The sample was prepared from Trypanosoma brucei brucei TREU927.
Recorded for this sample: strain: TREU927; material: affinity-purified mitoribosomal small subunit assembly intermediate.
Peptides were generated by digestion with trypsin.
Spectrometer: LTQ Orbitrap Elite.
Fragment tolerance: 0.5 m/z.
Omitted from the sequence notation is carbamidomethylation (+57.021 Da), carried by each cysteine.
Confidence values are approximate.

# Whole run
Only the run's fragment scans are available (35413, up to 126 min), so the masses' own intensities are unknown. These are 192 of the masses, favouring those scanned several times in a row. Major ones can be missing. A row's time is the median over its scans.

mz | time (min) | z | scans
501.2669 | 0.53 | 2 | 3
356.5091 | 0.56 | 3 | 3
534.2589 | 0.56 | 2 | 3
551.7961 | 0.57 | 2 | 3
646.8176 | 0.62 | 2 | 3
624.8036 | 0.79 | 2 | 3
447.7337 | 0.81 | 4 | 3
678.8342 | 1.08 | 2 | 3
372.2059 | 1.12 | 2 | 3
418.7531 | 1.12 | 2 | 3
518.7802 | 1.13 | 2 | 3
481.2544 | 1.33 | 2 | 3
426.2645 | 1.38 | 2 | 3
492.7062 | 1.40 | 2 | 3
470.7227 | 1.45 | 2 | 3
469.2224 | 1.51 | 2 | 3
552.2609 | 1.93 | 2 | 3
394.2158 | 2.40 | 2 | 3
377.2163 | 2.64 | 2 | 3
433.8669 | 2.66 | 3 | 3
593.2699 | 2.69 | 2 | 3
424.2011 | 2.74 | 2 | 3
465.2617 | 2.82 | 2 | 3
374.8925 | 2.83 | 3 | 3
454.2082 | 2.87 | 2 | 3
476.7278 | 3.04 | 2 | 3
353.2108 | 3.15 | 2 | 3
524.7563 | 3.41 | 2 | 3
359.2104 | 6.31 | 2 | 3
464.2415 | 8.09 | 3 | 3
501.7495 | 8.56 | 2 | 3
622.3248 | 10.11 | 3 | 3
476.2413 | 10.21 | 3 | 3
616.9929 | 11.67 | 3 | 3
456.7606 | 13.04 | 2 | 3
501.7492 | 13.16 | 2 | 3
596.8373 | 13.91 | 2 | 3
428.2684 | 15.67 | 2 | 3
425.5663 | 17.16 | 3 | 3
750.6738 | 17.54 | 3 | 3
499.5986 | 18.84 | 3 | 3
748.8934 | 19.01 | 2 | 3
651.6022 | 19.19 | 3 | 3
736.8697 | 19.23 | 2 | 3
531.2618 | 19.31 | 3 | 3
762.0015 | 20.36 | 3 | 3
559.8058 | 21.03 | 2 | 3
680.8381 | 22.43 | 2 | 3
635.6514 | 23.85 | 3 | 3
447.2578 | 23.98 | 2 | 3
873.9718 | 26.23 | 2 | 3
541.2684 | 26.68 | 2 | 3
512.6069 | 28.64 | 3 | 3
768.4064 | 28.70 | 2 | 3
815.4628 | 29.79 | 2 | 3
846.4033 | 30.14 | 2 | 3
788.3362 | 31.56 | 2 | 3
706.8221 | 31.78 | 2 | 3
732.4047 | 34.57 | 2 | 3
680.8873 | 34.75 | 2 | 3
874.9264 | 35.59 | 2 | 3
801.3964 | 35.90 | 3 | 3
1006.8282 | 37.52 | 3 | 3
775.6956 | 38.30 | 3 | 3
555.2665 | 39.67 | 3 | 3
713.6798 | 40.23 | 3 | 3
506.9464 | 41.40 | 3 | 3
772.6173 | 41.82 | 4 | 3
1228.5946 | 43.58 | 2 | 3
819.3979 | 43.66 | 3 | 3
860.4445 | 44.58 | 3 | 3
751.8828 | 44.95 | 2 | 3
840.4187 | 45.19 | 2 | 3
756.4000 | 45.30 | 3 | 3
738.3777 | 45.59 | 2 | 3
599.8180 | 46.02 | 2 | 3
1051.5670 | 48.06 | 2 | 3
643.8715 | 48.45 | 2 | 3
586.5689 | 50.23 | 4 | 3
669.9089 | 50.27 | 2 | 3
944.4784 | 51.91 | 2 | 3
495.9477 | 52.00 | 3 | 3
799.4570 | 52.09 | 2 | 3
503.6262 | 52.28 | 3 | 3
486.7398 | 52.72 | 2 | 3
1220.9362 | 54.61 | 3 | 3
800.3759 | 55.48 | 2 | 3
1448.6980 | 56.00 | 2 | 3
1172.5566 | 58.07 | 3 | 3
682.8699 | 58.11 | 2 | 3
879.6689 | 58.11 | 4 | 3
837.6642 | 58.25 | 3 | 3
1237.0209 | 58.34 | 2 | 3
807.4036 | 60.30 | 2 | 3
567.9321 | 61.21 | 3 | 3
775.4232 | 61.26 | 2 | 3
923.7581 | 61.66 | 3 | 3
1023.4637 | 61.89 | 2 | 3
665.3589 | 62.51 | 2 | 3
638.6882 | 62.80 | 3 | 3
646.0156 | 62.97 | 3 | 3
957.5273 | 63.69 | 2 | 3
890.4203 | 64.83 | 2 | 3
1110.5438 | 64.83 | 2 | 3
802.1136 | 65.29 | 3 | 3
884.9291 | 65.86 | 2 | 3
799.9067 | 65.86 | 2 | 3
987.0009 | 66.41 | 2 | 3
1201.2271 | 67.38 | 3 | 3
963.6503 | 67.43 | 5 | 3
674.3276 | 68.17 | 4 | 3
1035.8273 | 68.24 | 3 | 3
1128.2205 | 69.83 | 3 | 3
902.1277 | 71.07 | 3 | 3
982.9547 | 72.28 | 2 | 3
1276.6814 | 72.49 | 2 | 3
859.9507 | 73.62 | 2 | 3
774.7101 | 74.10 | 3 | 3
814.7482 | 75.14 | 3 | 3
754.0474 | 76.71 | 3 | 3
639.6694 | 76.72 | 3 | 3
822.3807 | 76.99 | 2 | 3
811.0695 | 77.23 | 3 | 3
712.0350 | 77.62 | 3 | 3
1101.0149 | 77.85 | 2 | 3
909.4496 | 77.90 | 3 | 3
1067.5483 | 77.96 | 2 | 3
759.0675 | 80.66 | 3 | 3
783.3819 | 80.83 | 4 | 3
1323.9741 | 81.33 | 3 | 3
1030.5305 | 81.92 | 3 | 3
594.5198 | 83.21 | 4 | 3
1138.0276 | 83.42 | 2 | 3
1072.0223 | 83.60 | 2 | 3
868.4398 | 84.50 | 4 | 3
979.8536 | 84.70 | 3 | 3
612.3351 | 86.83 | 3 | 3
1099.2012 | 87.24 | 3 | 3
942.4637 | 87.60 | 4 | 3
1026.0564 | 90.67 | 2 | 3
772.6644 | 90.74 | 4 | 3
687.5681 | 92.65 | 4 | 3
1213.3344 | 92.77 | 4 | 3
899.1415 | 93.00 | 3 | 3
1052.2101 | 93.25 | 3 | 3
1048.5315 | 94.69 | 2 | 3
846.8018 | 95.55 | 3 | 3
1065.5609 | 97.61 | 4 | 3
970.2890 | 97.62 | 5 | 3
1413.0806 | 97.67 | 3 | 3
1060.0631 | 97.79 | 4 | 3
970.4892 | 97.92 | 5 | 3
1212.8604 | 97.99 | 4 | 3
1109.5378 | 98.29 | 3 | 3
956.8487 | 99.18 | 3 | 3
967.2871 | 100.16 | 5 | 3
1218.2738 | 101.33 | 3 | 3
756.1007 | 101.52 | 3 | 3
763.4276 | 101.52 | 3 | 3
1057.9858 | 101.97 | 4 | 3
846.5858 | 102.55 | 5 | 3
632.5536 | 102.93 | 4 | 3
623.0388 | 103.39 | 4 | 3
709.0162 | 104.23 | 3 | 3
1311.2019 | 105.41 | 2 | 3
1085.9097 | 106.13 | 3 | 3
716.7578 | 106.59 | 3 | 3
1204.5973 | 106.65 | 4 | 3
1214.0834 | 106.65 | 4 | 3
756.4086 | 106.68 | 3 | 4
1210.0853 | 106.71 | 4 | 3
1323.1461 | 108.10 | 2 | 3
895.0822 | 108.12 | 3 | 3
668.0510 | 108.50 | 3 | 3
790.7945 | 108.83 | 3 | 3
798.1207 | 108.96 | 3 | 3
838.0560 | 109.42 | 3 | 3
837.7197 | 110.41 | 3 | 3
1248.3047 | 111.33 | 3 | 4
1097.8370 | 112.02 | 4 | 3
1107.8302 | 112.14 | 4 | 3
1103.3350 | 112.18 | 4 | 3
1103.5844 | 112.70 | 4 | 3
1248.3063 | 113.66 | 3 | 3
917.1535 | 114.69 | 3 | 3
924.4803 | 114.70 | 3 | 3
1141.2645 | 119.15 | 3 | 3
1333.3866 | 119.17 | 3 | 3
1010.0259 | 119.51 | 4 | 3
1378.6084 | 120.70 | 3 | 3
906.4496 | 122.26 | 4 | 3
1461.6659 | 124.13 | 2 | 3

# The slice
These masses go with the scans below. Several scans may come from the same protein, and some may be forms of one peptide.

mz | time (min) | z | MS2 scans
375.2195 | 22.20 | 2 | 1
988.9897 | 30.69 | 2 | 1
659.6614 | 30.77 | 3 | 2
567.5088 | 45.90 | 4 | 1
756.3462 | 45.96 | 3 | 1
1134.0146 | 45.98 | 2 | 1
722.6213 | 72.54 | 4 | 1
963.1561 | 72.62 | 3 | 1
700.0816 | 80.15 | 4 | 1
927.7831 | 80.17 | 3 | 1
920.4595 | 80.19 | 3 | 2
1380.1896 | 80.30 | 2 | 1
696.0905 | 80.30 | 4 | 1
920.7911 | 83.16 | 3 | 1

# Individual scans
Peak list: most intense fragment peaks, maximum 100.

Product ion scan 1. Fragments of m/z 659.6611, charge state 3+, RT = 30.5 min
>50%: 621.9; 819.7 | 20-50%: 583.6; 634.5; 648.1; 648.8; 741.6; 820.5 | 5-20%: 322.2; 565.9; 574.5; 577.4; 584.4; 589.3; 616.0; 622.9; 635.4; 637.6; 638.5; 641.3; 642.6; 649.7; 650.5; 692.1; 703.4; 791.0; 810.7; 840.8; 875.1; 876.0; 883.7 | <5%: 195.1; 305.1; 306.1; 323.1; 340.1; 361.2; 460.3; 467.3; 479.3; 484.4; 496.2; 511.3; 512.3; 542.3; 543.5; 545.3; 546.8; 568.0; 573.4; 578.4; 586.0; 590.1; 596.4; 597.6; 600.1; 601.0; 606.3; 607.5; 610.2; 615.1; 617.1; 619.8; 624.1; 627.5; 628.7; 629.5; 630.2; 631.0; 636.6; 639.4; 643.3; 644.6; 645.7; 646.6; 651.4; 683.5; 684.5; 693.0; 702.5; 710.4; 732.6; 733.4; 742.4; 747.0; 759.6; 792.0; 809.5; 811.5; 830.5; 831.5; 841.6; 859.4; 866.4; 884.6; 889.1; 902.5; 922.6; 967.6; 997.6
Likeliest peptide: NPQGVVDHYHQELVWR (prob. 0.99)
Annotation: 340.1: b_3, 361.2: y_2, 460.3: y_3, 496.2: b_5, 573.4: y_4, 589.3: y_14 3+, 621.9: y_15 3+, 634.5: y_9 2+, 702.5: y_5, 710.4: b_7, 741.6: y_11 2+, 791.0: y_12 2+, 819.7: y_13 2+, 830.5: y_6, 831.5: y_6 isotope, 883.7: y_14 2+, 967.6: y_7

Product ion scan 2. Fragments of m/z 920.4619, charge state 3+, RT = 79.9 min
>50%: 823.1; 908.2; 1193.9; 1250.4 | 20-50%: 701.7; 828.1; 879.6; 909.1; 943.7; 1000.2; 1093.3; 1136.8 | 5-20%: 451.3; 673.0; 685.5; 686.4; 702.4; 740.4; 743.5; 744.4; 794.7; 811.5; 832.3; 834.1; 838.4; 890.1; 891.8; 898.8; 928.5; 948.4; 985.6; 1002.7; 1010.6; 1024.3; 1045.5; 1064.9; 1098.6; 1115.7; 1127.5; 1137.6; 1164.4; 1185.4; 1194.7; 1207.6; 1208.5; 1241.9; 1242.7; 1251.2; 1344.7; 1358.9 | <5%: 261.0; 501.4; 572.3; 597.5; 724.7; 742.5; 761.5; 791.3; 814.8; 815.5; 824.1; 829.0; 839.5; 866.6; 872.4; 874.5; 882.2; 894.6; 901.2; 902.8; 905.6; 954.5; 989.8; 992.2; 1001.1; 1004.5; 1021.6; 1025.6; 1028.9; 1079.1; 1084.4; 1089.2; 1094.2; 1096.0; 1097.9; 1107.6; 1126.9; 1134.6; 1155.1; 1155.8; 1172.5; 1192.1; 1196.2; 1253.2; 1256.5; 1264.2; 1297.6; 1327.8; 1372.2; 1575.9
Likeliest peptide: FLINSGELAGLGWGPLWHASSDFER (prob. 0.90)
Annotation: 261.0: b_2, 451.3: y_3, 673.0: y_11 2+, 701.7: y_12 2+, 740.4: y_6, 743.5: b_7-H2O, 761.5: b_7, 794.7: y_13 2+, 811.5: y_7, 823.1: y_14 2+, 834.1: y_23 3+, 874.5: b_8, 879.6: y_15 2+, 908.2: y_16 2+, 928.5: b_9-NH3, 943.7: y_17 2+, 948.4: y_8, 1000.2: y_18 2+, 1002.7: b_10, 1010.6: b_19 2+, 1064.9: y_19 2+, 1093.3: y_20 2+, 1098.6: b_11-NH3, 1115.7: b_11, 1134.6: y_9, 1136.8: y_21 2+, 1155.1: b_22 2+, 1172.5: b_12, 1193.9: y_22 2+, 1250.4: y_23 2+, 1344.7: y_11, 1358.9: b_13

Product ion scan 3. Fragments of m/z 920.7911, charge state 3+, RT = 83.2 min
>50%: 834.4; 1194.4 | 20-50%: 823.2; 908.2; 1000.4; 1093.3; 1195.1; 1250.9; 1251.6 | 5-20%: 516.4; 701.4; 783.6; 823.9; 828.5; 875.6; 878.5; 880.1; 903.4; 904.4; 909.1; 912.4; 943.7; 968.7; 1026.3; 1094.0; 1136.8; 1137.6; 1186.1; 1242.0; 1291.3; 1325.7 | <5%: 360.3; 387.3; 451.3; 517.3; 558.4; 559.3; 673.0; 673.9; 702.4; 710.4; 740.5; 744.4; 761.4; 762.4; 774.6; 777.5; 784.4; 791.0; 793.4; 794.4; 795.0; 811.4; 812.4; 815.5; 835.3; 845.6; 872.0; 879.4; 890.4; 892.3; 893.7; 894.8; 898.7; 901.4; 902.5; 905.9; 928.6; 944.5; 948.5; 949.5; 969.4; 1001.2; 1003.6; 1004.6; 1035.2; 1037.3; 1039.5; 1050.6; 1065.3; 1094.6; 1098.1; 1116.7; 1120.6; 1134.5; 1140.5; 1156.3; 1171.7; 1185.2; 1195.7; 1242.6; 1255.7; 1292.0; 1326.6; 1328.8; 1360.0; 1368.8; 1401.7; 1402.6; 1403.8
Relative to scan 2, the neutral mass is about 0.99 Da heavier. The peaks in common include that scan's y_16 2+, y_17 2+, y_18 2+, y_20 2+, y_21 2+, y_22 2+, y_23 2+ and y_23 3+.
Likeliest peptide: FLIN(+0.98)SGELAGLGWGPLWHASSDFER (prob. 0.75)
Annotation: 451.3: y_3, 701.4: y_12 2+, 762.4: b_7, 811.4: y_7, 823.2: y_14 2+, 834.4: y_23 3+, 875.6: b_8, 908.2: y_16 2+, 943.7: y_17 2+, 948.5: y_8, 949.5: y_8 isotope, 1000.4: y_18 2+, 1003.6: b_10, 1004.6: b_10 isotope, 1093.3: y_20 2+, 1116.7: b_11, 1134.5: y_9, 1136.8: y_21 2+, 1194.4: y_22 2+, 1242.0: y_23-H2O 2+ or y_23-NH3 2+, 1250.9: y_23 2+, 1401.7: y_12, 1402.6: y_12 isotope

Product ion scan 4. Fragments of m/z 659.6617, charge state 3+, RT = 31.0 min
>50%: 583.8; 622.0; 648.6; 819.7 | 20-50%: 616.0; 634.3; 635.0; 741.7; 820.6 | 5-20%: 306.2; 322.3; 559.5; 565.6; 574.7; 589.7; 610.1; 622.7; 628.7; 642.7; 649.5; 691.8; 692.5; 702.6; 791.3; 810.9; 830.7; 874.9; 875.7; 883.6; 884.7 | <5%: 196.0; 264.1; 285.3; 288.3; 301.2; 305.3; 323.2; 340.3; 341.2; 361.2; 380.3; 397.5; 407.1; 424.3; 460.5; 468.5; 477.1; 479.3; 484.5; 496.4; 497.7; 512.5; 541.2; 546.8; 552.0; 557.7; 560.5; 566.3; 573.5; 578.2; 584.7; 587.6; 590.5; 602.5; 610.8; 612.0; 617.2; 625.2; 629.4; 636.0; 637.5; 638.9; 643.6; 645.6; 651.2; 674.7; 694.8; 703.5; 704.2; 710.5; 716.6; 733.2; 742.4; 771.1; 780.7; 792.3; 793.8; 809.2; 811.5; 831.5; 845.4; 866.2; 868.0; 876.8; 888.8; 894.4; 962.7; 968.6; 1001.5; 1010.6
Same precursor as scan 1. Shared peaks include scan 1's y_2, y_9 2+, y_11 2+, y_12 2+, y_13 2+, y_14 2+, y_14 3+ and y_15 3+.
Likeliest peptide: NPQGVVDHYHQELVWR (prob. 0.99)
Annotation: 361.2: y_2, 496.4: b_5, 589.7: y_14 3+, 616.0: y_15-H2O 3+ or y_15-NH3 3+, 622.0: y_15 3+, 634.3: y_9 2+, 691.8: y_10 2+, 741.7: y_11 2+, 791.3: y_12 2+, 819.7: y_13 2+, 883.6: y_14 2+

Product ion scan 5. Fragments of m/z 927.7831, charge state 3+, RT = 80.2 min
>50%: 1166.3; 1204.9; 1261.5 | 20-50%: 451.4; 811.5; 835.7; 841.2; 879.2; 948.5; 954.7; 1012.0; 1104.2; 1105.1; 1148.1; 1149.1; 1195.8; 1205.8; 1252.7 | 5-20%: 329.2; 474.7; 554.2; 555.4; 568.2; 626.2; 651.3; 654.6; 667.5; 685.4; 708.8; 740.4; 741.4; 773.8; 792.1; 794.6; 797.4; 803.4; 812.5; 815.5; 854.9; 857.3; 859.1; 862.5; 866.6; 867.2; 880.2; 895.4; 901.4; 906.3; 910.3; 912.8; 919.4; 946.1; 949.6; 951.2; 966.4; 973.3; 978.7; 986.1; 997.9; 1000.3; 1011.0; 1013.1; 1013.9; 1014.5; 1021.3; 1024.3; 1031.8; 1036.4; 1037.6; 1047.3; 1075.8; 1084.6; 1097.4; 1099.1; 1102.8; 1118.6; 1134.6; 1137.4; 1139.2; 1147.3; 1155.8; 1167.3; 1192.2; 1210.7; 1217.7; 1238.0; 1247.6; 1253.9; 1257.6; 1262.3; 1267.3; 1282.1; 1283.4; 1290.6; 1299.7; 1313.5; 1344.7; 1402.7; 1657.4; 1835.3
Against scan 2, the neutral mass is about 21.96 Da heavier. Recurring here: scan 2's y_3, y_6, y_7, y_8, y_9, y_11, y_13 2+ and y_18 2+. Moved by the same mass, divided by the ion's charge: that scan's b_22 2+ to 1166.3, y_19 2+ to 1075.8, y_20 2+ to 1104.2, y_22 2+ to 1204.9, y_23 2+ to 1261.5.
Likeliest peptide: FLINSGELAGLGWGPLWHASSDFER, carrying a sodium ion in place of a proton (+21.982 Da) at an undetermined site (prob. 0.90)
Annotation: 451.4: y_3, 667.5: y_18 3+, 740.4: y_6, 794.6: y_13 2+, 811.5: y_7, 812.5: y_7 isotope, 815.5: b_16-H2O 2+, 841.2: y_23 3+, 948.5: y_8, 986.1: b_18 2+, 1000.3: y_18 2+, 1075.8: y_19 2+, 1104.2: y_20 2+, 1134.6: y_9, 1166.3: b_22 2+, 1204.9: y_22 2+, 1247.6: y_10, 1261.5: y_23 2+, 1344.7: y_11

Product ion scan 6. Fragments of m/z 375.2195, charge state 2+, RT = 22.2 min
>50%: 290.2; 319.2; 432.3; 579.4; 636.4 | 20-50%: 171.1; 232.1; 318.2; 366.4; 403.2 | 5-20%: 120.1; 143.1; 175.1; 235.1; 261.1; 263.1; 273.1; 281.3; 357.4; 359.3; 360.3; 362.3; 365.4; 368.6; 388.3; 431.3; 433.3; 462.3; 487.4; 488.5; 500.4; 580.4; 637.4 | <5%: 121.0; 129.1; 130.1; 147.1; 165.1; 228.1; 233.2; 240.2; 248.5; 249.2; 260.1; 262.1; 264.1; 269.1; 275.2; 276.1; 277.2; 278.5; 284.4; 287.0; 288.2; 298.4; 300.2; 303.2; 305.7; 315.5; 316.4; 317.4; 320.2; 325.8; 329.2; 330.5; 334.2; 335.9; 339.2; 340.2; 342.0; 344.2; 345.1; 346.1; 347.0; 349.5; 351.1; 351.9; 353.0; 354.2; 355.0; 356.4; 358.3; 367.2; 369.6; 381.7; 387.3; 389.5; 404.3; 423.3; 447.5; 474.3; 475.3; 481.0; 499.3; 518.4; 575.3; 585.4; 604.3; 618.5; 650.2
Likeliest peptide: IGFLSGR (prob. 0.99)
Annotation: 120.1: immonium F, 143.1: a_2, 171.1: b_2, 175.1: y_1, 232.1: y_2, 290.2: a_3, 318.2: b_3, 319.2: y_3, 366.4: precursor-H2O 2+, 431.3: b_4, 432.3: y_4, 433.3: y_4 isotope, 500.4: b_5-H2O, 579.4: y_5, 580.4: y_5 isotope, 636.4: y_6, 637.4: y_6 isotope

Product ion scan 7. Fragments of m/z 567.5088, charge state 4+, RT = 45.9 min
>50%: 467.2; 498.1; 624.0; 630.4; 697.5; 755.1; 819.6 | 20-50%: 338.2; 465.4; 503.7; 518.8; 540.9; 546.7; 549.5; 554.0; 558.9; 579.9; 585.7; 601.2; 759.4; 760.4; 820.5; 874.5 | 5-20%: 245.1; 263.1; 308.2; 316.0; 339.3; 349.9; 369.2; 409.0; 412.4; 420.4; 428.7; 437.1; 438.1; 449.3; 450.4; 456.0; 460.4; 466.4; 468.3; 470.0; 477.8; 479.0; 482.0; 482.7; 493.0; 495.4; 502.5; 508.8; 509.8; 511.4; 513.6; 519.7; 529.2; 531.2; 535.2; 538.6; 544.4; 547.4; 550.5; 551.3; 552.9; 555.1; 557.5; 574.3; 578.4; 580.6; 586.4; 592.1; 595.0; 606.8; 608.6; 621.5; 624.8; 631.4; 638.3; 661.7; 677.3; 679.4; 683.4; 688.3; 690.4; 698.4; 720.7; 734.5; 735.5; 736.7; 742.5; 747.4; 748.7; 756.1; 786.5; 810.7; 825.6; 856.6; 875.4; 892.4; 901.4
Likeliest peptide: DSHFHPIQIGNFDEYEYR (prob. 0.99)
Annotation: 316.0: y_4 2+, 338.2: y_2, 449.3: y_3-H2O, 467.2: y_3, 468.3: y_3 isotope, 482.0: b_8 2+, 503.7: b_13 3+, 511.4: y_7 2+, 538.6: b_9 2+, 546.7: b_14 3+, 624.0: b_11 2+, 630.4: y_4, 631.4: y_4 isotope, 697.5: b_12 2+, 755.1: b_13 2+, 759.4: y_5, 819.6: b_14 2+, 874.5: y_6, 875.4: y_6 isotope

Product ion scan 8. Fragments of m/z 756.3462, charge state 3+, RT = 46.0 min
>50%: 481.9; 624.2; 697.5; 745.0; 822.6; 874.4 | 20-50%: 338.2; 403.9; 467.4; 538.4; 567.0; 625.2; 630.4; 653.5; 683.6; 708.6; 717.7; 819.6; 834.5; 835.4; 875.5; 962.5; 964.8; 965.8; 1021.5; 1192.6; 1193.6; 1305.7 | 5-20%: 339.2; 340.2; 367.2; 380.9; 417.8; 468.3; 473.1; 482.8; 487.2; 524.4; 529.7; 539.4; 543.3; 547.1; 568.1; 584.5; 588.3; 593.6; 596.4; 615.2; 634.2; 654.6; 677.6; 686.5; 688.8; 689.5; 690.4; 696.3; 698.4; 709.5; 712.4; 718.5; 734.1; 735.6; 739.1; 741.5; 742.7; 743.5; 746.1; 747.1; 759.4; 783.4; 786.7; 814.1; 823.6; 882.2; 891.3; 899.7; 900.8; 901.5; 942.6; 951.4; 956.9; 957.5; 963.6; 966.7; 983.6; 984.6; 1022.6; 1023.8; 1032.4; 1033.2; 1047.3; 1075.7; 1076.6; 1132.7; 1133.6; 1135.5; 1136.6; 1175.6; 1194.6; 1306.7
The same neutral mass as scan 7, at another charge and at about the same time. Shared peaks include that scan's b_11 2+, b_12 2+, b_14 2+, y_2, y_3, y_4, y_5 and y_6.
Likeliest peptide: DSHFHPIQIGNFDEYEYR (prob. 0.99)
Annotation: 338.2: y_2, 417.8: b_7 2+, 467.4: y_3, 481.9: b_8 2+, 487.2: b_4, 538.4: b_9 2+, 567.0: b_10 2+, 624.2: b_11 2+, 630.4: y_4, 653.5: y_10 2+, 697.5: b_12 2+, 759.4: y_5, 819.6: b_14 2+, 822.6: y_13 2+, 834.5: b_7, 835.4: b_7 isotope, 874.4: y_6, 875.5: y_6 isotope, 882.2: y_14-H2O 2+, 962.5: b_8, 963.6: b_8 isotope, 964.8: y_15 2+, 965.8: b_16 2+, 1021.5: y_7, 1022.6: y_7 isotope, 1033.2: y_16 2+, 1075.7: b_9, 1132.7: b_10, 1133.6: b_10 isotope, 1135.5: y_8, 1136.6: y_8 isotope, 1192.6: y_9, 1193.6: y_9 isotope, 1305.7: y_10, 1306.7: y_10 isotope

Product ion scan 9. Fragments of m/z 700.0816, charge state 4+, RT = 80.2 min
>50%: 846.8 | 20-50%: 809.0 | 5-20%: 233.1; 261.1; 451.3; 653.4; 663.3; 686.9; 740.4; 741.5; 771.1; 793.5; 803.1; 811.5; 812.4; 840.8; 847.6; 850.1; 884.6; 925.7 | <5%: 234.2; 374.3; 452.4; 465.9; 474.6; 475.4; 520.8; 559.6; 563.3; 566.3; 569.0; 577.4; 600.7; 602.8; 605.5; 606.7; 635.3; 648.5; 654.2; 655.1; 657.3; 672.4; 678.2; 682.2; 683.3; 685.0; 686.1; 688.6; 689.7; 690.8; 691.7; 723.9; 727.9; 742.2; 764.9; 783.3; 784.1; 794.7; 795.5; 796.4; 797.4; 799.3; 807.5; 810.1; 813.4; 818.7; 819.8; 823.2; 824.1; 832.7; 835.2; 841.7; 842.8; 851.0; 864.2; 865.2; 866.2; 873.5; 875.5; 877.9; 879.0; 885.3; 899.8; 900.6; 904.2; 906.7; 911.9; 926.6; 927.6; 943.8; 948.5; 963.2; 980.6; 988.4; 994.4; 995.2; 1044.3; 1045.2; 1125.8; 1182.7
Compared with scan 2, the neutral mass is about 37.93 Da heavier. Shared peaks include that scan's y_3, y_6, y_7 and y_8. Shifted by that mass, divided by the ion's charge: scan 2's y_23 3+ to 846.8.
Likeliest peptide: FLINSGELAGLGWGPLWHASSDFER plus a calcium ion in place of two protons (+37.947 Da), site not determined (prob. 0.90)
Annotation: 233.1: a_2, 451.3: y_3, 452.4: y_3 isotope, 635.3: y_5-H2O, 653.4: y_5, 740.4: y_6, 741.5: y_6 isotope, 793.5: y_7-H2O, 809.0: y_22 3+, 811.5: y_7, 812.4: y_7 isotope, 840.8: y_23-H2O 3+ or y_23-NH3 3+, 846.8: y_23 3+, 884.6: a_8 or y_24 3+, 925.7: b_17 2+, 948.5: y_8

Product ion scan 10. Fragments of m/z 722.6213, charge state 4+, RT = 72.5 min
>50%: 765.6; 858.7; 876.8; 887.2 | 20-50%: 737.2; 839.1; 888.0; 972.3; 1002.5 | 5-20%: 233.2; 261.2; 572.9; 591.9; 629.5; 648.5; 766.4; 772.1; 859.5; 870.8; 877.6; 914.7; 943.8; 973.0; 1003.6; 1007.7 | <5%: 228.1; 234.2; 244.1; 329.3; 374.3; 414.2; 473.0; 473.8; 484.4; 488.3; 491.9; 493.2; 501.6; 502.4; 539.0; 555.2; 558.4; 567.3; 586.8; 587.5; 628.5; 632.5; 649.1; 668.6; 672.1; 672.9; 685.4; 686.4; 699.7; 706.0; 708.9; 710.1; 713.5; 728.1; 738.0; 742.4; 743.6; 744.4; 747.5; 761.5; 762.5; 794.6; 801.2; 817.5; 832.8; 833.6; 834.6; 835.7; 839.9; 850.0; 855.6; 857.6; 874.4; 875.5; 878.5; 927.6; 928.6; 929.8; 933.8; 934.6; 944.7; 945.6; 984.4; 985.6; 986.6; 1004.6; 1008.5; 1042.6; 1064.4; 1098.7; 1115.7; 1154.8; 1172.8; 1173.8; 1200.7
Relative to scan 2, the neutral mass is about 128.09 Da heavier. Shared peaks include scan 2's b_2, b_7, b_8, b_10, b_11 and b_12. Shifted by that mass, divided by the ion's charge: scan 2's y_11 2+ to 737.2 (y_12 2+ here), y_12 2+ to 765.6 (y_13 2+ here), y_13 2+ to 858.7 (y_14 2+ here), y_14 2+ to 887.2 (y_15 2+ here), y_16 2+ to 972.3 (y_17 2+ here).
Likeliest peptide: FLINSGELAGLGWGPLWHASSDFERK (prob. 0.99)
Annotation: 233.2: a_2, 261.2: b_2, 374.3: b_3, 572.9: y_14 3+, 591.9: y_15 3+, 629.5: y_16 3+, 737.2: y_12 2+, 761.5: b_7, 765.6: y_13 2+, 839.1: y_23 3+, 858.7: y_14 2+, 870.8: y_24-H2O 3+ or y_24-NH3 3+, 874.4: b_8, 876.8: y_24 3+, 887.2: y_15 2+, 927.6: b_9-H2O, 928.6: b_9-NH3, 945.6: b_9, 972.3: y_17 2+, 984.4: b_10-H2O, 985.6: b_10-NH3, 986.6: b_10-NH3 isotope, 1002.5: b_10, 1003.6: b_10 isotope, 1007.7: y_18 2+, 1115.7: b_11, 1172.8: b_12, 1173.8: b_12 isotope

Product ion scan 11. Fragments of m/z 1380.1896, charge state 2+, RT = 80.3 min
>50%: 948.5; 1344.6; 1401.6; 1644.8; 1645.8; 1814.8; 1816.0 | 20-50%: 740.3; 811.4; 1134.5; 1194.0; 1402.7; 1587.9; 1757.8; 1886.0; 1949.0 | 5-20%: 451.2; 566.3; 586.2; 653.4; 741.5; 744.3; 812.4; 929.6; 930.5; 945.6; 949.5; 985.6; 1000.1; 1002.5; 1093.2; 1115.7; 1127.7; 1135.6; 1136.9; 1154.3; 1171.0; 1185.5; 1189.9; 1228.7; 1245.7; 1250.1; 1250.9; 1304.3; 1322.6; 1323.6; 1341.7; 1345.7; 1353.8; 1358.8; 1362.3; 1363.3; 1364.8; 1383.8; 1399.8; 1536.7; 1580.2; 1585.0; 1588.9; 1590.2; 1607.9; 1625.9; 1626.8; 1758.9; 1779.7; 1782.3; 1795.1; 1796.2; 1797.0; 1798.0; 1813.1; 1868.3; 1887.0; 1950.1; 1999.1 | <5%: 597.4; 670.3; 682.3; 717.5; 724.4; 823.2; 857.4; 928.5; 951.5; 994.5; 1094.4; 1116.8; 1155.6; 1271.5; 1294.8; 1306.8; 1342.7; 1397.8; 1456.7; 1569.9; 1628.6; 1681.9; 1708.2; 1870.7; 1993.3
The same neutral mass as scan 2, in a different charge state and at about the same time. Recurring here: that scan's y_8, y_9, y_11, y_18 2+, y_20 2+, y_21 2+, y_22 2+ and y_23 2+.
Likeliest peptide: FLINSGELAGLGWGPLWHASSDFER (prob. 0.90)
Annotation: 451.2: y_3, 566.3: y_4, 653.4: y_5, 740.3: y_6, 741.5: y_6 isotope, 744.3: b_7-NH3, 811.4: y_7, 812.4: y_7 isotope, 857.4: b_8-NH3, 928.5: b_9-NH3, 930.5: y_8-H2O, 945.6: b_9, 948.5: y_8, 949.5: y_8 isotope, 985.6: b_10-NH3, 1000.1: y_18 2+, 1002.5: b_10, 1093.2: y_20 2+, 1115.7: b_11, 1116.8: b_11 isotope, 1134.5: y_9, 1135.6: y_9 isotope, 1136.9: y_21 2+, 1155.6: b_12-NH3, 1194.0: y_22 2+, 1250.1: y_23 2+, 1306.8: y_24 2+, 1341.7: b_13-NH3, 1342.7: b_13-NH3 isotope, 1344.6: y_11, 1345.7: y_11 isotope, 1358.8: b_13, 1397.8: b_14-H2O, 1401.6: y_12, 1402.7: y_12 isotope, 1587.9: y_13, 1588.9: y_13 isotope, 1607.9: b_16-H2O, 1625.9: b_16, 1626.8: y_14-H2O, 1644.8: y_14, 1645.8: y_14 isotope, 1757.8: y_15, 1758.9: y_15 isotope, 1814.8: y_16, 1816.0: y_16 isotope, 1886.0: y_17, 1887.0: y_17 isotope, 1949.0: b_18, 1950.1: b_18 isotope, 1999.1: y_18

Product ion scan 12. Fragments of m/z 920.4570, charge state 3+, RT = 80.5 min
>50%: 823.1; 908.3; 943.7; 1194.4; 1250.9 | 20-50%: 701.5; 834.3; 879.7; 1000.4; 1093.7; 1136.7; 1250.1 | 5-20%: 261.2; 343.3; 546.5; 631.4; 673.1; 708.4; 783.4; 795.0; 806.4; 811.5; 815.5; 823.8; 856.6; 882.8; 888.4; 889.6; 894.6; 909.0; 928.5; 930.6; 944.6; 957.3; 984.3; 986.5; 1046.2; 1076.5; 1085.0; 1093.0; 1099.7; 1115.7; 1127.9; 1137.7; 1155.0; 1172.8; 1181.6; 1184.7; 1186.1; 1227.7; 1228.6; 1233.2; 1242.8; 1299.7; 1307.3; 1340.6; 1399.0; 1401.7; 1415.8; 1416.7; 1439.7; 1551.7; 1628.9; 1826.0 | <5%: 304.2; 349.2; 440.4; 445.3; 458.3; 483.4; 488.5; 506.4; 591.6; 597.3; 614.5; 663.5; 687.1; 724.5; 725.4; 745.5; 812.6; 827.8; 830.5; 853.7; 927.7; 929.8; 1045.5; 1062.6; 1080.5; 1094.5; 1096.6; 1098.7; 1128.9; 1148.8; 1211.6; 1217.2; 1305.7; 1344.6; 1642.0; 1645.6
Same precursor as scan 2. The peaks in common include that scan's y_14 2+, y_15 2+, y_16 2+, y_17 2+, y_18 2+, y_20 2+, y_21 2+ and y_23 2+.
Likeliest peptide: FLINSGELAGLGWGPLWHASSDFER (prob. 0.99)
Annotation: 261.2: b_2, 304.2: y_2, 673.1: y_11 2+, 701.5: y_12 2+, 708.4: b_14 2+, 811.5: y_7, 812.6: y_7 isotope, 823.1: y_14 2+, 879.7: y_15 2+, 908.3: y_16 2+, 928.5: b_9-NH3, 943.7: y_17 2+, 1000.4: y_18 2+, 1093.0: y_20 2+, 1098.7: b_11-NH3, 1115.7: b_11, 1127.9: y_21-H2O 2+ or y_21-NH3 2+, 1136.7: y_21 2+, 1155.0: b_22 2+, 1172.8: b_12, 1184.7: y_22-H2O 2+, 1228.6: b_23 2+, 1250.1: y_23 2+, 1340.6: b_13-H2O, 1344.6: y_11, 1401.7: y_12, 1415.8: b_14, 1416.7: b_14 isotope

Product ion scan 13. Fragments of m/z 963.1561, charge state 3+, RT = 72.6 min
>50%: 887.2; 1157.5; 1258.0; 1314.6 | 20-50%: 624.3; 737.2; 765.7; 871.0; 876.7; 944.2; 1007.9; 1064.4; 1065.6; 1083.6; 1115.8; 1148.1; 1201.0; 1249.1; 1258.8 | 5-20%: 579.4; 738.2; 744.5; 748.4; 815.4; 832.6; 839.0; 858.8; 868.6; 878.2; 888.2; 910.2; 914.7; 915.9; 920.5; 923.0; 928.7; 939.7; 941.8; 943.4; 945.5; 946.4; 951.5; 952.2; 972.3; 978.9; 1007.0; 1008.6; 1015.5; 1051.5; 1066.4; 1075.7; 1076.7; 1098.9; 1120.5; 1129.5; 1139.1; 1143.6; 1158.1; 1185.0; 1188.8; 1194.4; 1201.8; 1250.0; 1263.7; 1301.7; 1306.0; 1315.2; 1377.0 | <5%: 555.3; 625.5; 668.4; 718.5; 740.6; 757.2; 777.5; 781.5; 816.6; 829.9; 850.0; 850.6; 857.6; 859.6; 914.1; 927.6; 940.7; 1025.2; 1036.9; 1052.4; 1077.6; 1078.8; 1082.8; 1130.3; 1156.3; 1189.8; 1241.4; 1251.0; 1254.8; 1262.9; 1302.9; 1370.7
Same neutral mass as scan 10, in a different charge state and at about the same time. Shared peaks include that scan's b_11, y_13 2+, y_14 2+, y_15 2+, y_18 2+ and y_24 3+.
Likeliest peptide: FLINSGELAGLGWGPLWHASSDFERK (prob. 0.99)
Annotation: 579.4: y_4, 765.7: y_13 2+, 781.5: y_6, 858.8: y_14 2+, 868.6: y_7, 876.7: y_24 3+, 878.2: y_15-H2O 2+, 887.2: y_15 2+, 943.4: y_16 2+, 1007.9: y_18 2+, 1064.4: y_19 2+, 1115.8: b_11, 1157.5: y_21 2+, 1201.0: y_22 2+, 1258.0: y_23 2+, 1314.6: y_24 2+

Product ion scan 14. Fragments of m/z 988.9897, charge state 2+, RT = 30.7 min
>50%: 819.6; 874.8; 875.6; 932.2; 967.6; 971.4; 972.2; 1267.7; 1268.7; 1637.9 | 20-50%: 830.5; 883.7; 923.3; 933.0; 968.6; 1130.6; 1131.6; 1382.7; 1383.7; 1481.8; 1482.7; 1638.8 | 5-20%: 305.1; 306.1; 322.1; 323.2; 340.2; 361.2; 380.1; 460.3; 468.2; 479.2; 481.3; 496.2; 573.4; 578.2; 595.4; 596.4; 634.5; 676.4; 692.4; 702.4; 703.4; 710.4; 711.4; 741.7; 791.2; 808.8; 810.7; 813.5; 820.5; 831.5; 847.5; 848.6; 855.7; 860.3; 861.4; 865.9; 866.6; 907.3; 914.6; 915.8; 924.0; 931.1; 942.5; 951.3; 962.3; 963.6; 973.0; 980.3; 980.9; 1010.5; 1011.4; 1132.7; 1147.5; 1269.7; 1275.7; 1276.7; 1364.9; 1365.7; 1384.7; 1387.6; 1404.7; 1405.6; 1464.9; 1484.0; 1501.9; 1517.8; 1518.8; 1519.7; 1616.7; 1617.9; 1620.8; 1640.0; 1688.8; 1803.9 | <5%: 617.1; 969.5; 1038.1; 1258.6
Same neutral mass as scan 4, in a different charge state and at about the same time. Recurring here: scan 4's b_5, y_2, y_9 2+, y_11 2+, y_12 2+, y_13 2+ and y_14 2+.
Likeliest peptide: NPQGVVDHYHQELVWR (prob. 0.99)
Annotation: 340.2: b_3, 361.2: y_2, 380.1: b_4-NH3, 460.3: y_3, 468.2: a_5, 479.2: b_5-NH3, 496.2: b_5, 573.4: y_4, 578.2: b_6-NH3, 595.4: b_6, 634.5: y_9 2+, 692.4: b_7-H2O, 702.4: y_5, 710.4: b_7, 711.4: b_7 isotope, 741.7: y_11 2+, 791.2: y_12 2+, 813.5: y_6-NH3, 819.6: y_13 2+, 830.5: y_6, 831.5: y_6 isotope, 847.5: b_8, 848.6: b_8 isotope, 883.7: y_14 2+, 932.2: y_15 2+, 967.6: y_7, 968.6: y_7 isotope, 980.3: precursor-H2O 2+, 1010.5: b_9, 1011.4: b_9 isotope, 1130.6: y_8, 1131.6: y_8 isotope, 1147.5: b_10, 1258.6: b_11-NH3, 1267.7: y_9, 1268.7: y_9 isotope, 1275.7: b_11, 1365.7: y_10-NH3, 1382.7: y_10, 1383.7: y_10 isotope, 1387.6: b_12-NH3, 1404.7: b_12, 1464.9: y_11-NH3, 1481.8: y_11, 1482.7: y_11 isotope, 1517.8: b_13, 1518.8: b_13 isotope, 1616.7: b_14, 1617.9: b_14 isotope, 1620.8: y_13-NH3, 1637.9: y_13, 1638.8: y_13 isotope

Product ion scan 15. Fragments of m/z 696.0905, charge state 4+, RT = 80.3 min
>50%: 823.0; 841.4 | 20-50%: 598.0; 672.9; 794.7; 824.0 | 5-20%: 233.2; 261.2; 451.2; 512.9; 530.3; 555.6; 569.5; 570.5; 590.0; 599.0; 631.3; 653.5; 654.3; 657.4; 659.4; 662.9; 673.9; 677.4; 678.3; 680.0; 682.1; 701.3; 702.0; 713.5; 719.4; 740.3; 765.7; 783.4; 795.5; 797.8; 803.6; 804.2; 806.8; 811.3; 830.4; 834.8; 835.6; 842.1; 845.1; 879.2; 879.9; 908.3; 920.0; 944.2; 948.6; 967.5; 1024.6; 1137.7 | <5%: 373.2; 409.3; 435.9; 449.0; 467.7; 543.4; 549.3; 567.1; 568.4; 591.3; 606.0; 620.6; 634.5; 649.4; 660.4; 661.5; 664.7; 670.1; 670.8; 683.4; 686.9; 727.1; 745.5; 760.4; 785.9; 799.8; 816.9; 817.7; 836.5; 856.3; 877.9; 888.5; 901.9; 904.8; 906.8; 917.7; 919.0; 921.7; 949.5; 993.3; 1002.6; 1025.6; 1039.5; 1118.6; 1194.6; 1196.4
The same neutral mass as scan 5, at another charge and at about the same time. Shared peaks include that scan's y_3, y_6, y_7, y_8, y_13 2+ and y_23 3+.
Likeliest peptide: FLINSGELAGLGWGPLWHASSDFER with a sodium ion in place of a proton (+21.982 Da); the site is not settled (prob. 0.90)
Annotation: 233.2: a_2, 261.2: b_2, 451.2: y_3, 512.9: b_10 2+, 530.3: y_13 3+, 569.5: b_11 2+, 598.0: b_12 2+, 672.9: y_11 2+, 740.3: y_6, 765.7: y_21 3+, 783.4: b_7, 794.7: y_13 2+, 803.6: y_22 3+, 811.3: y_7, 823.0: y_14 2+, 841.4: y_23 3+, 879.9: y_15 2+, 908.3: y_16 2+, 948.6: y_8, 967.5: b_9, 1024.6: b_10, 1025.6: b_10 isotope, 1137.7: b_11, 1194.6: b_12

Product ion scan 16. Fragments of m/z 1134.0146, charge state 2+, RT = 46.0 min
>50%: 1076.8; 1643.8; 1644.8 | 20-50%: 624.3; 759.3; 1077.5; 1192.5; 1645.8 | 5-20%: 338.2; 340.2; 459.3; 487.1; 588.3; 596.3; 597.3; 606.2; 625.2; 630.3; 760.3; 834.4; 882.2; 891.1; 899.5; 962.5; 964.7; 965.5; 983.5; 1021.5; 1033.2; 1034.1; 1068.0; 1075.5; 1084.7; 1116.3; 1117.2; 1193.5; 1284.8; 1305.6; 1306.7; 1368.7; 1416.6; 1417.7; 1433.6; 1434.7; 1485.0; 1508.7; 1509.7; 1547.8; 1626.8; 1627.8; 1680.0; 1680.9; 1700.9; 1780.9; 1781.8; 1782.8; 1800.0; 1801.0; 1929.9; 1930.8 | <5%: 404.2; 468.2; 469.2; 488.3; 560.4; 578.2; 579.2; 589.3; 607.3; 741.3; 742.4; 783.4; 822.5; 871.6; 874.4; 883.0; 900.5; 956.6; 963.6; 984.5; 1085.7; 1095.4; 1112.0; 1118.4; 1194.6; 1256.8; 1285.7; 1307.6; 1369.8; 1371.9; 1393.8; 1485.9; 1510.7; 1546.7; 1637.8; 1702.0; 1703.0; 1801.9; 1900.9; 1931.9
The same neutral mass as scan 8, in a different charge state and at about the same time. The peaks in common include scan 8's y_5, y_6, y_7, y_9, y_10, y_13 2+, y_15 2+ and y_16 2+.
Likeliest peptide: DSHFHPIQIGNFDEYEYR (prob. 0.99)
Annotation: 338.2: y_2, 340.2: b_3, 459.3: a_4, 487.1: b_4, 488.3: b_4 isotope, 596.3: a_5, 606.2: b_5-H2O, 624.3: b_5, 625.2: b_5 isotope, 630.3: y_4, 741.3: y_5-H2O, 759.3: y_5, 760.3: y_5 isotope, 822.5: y_13 2+, 834.4: b_7, 874.4: y_6, 882.2: y_14-H2O 2+, 891.1: y_14 2+, 962.5: b_8, 963.6: b_8 isotope, 964.7: y_15 2+, 1021.5: y_7, 1033.2: y_16 2+, 1075.5: b_9, 1076.8: y_17 2+, 1192.5: y_9, 1193.5: y_9 isotope, 1305.6: y_10, 1306.7: y_10 isotope, 1393.8: b_12, 1416.6: y_11-NH3, 1417.7: y_11-NH3 isotope, 1433.6: y_11, 1434.7: y_11 isotope, 1508.7: b_13, 1509.7: b_13 isotope, 1546.7: y_12, 1547.8: y_12 isotope, 1626.8: y_13-NH3, 1627.8: y_13-NH3 isotope, 1637.8: b_14, 1643.8: y_13, 1644.8: y_13 isotope, 1780.9: y_14, 1781.8: y_14 isotope, 1929.9: b_16, 1930.8: b_16 isotope

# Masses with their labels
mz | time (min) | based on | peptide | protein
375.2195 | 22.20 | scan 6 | IGFLSGR | Tb06.3A7.780
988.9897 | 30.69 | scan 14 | NPQGVVDHYHQELVWR | Tb06.3A7.780
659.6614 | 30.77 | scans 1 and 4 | NPQGVVDHYHQELVWR | Tb06.3A7.780
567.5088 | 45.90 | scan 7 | DSHFHPIQIGNFDEYEYR | Tb06.3A7.780
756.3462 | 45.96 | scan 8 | DSHFHPIQIGNFDEYEYR | Tb06.3A7.780
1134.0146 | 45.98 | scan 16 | DSHFHPIQIGNFDEYEYR | Tb06.3A7.780
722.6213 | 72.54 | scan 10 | FLINSGELAGLGWGPLWHASSDFERK | Tb06.3A7.780
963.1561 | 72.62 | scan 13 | FLINSGELAGLGWGPLWHASSDFERK | Tb06.3A7.780
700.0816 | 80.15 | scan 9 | FLINSGELAGLGWGPLWHASSDFER with a calcium ion in place of two protons (+37.947 Da); the site is not settled | Tb06.3A7.780
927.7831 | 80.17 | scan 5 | FLINSGELAGLGWGPLWHASSDFER with a sodium ion in place of a proton (+21.982 Da) (unlocalised) | Tb06.3A7.780
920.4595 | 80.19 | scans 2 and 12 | FLINSGELAGLGWGPLWHASSDFER | Tb06.3A7.780
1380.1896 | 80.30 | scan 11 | FLINSGELAGLGWGPLWHASSDFER | Tb06.3A7.780
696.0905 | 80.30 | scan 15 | FLINSGELAGLGWGPLWHASSDFER + a sodium ion in place of a proton (+21.982 Da) (site open) | Tb06.3A7.780
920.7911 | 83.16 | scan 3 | FLIN(+0.98)SGELAGLGWGPLWHASSDFER (uncertain) | Tb06.3A7.780, if the peptide is right

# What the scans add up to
- Scans 1, 2, 4, 5, 6, 7, 8, 9, 10, 11, 12, 13, 14, 15 and 16: 5 peptides of Small ribosomal subunit protein mS29 (Tb06.3A7.780, Q585C2). These scans cover residues 393-410, 415-440 and 444-466 of its 498 residues. Scan 3 may belong here too.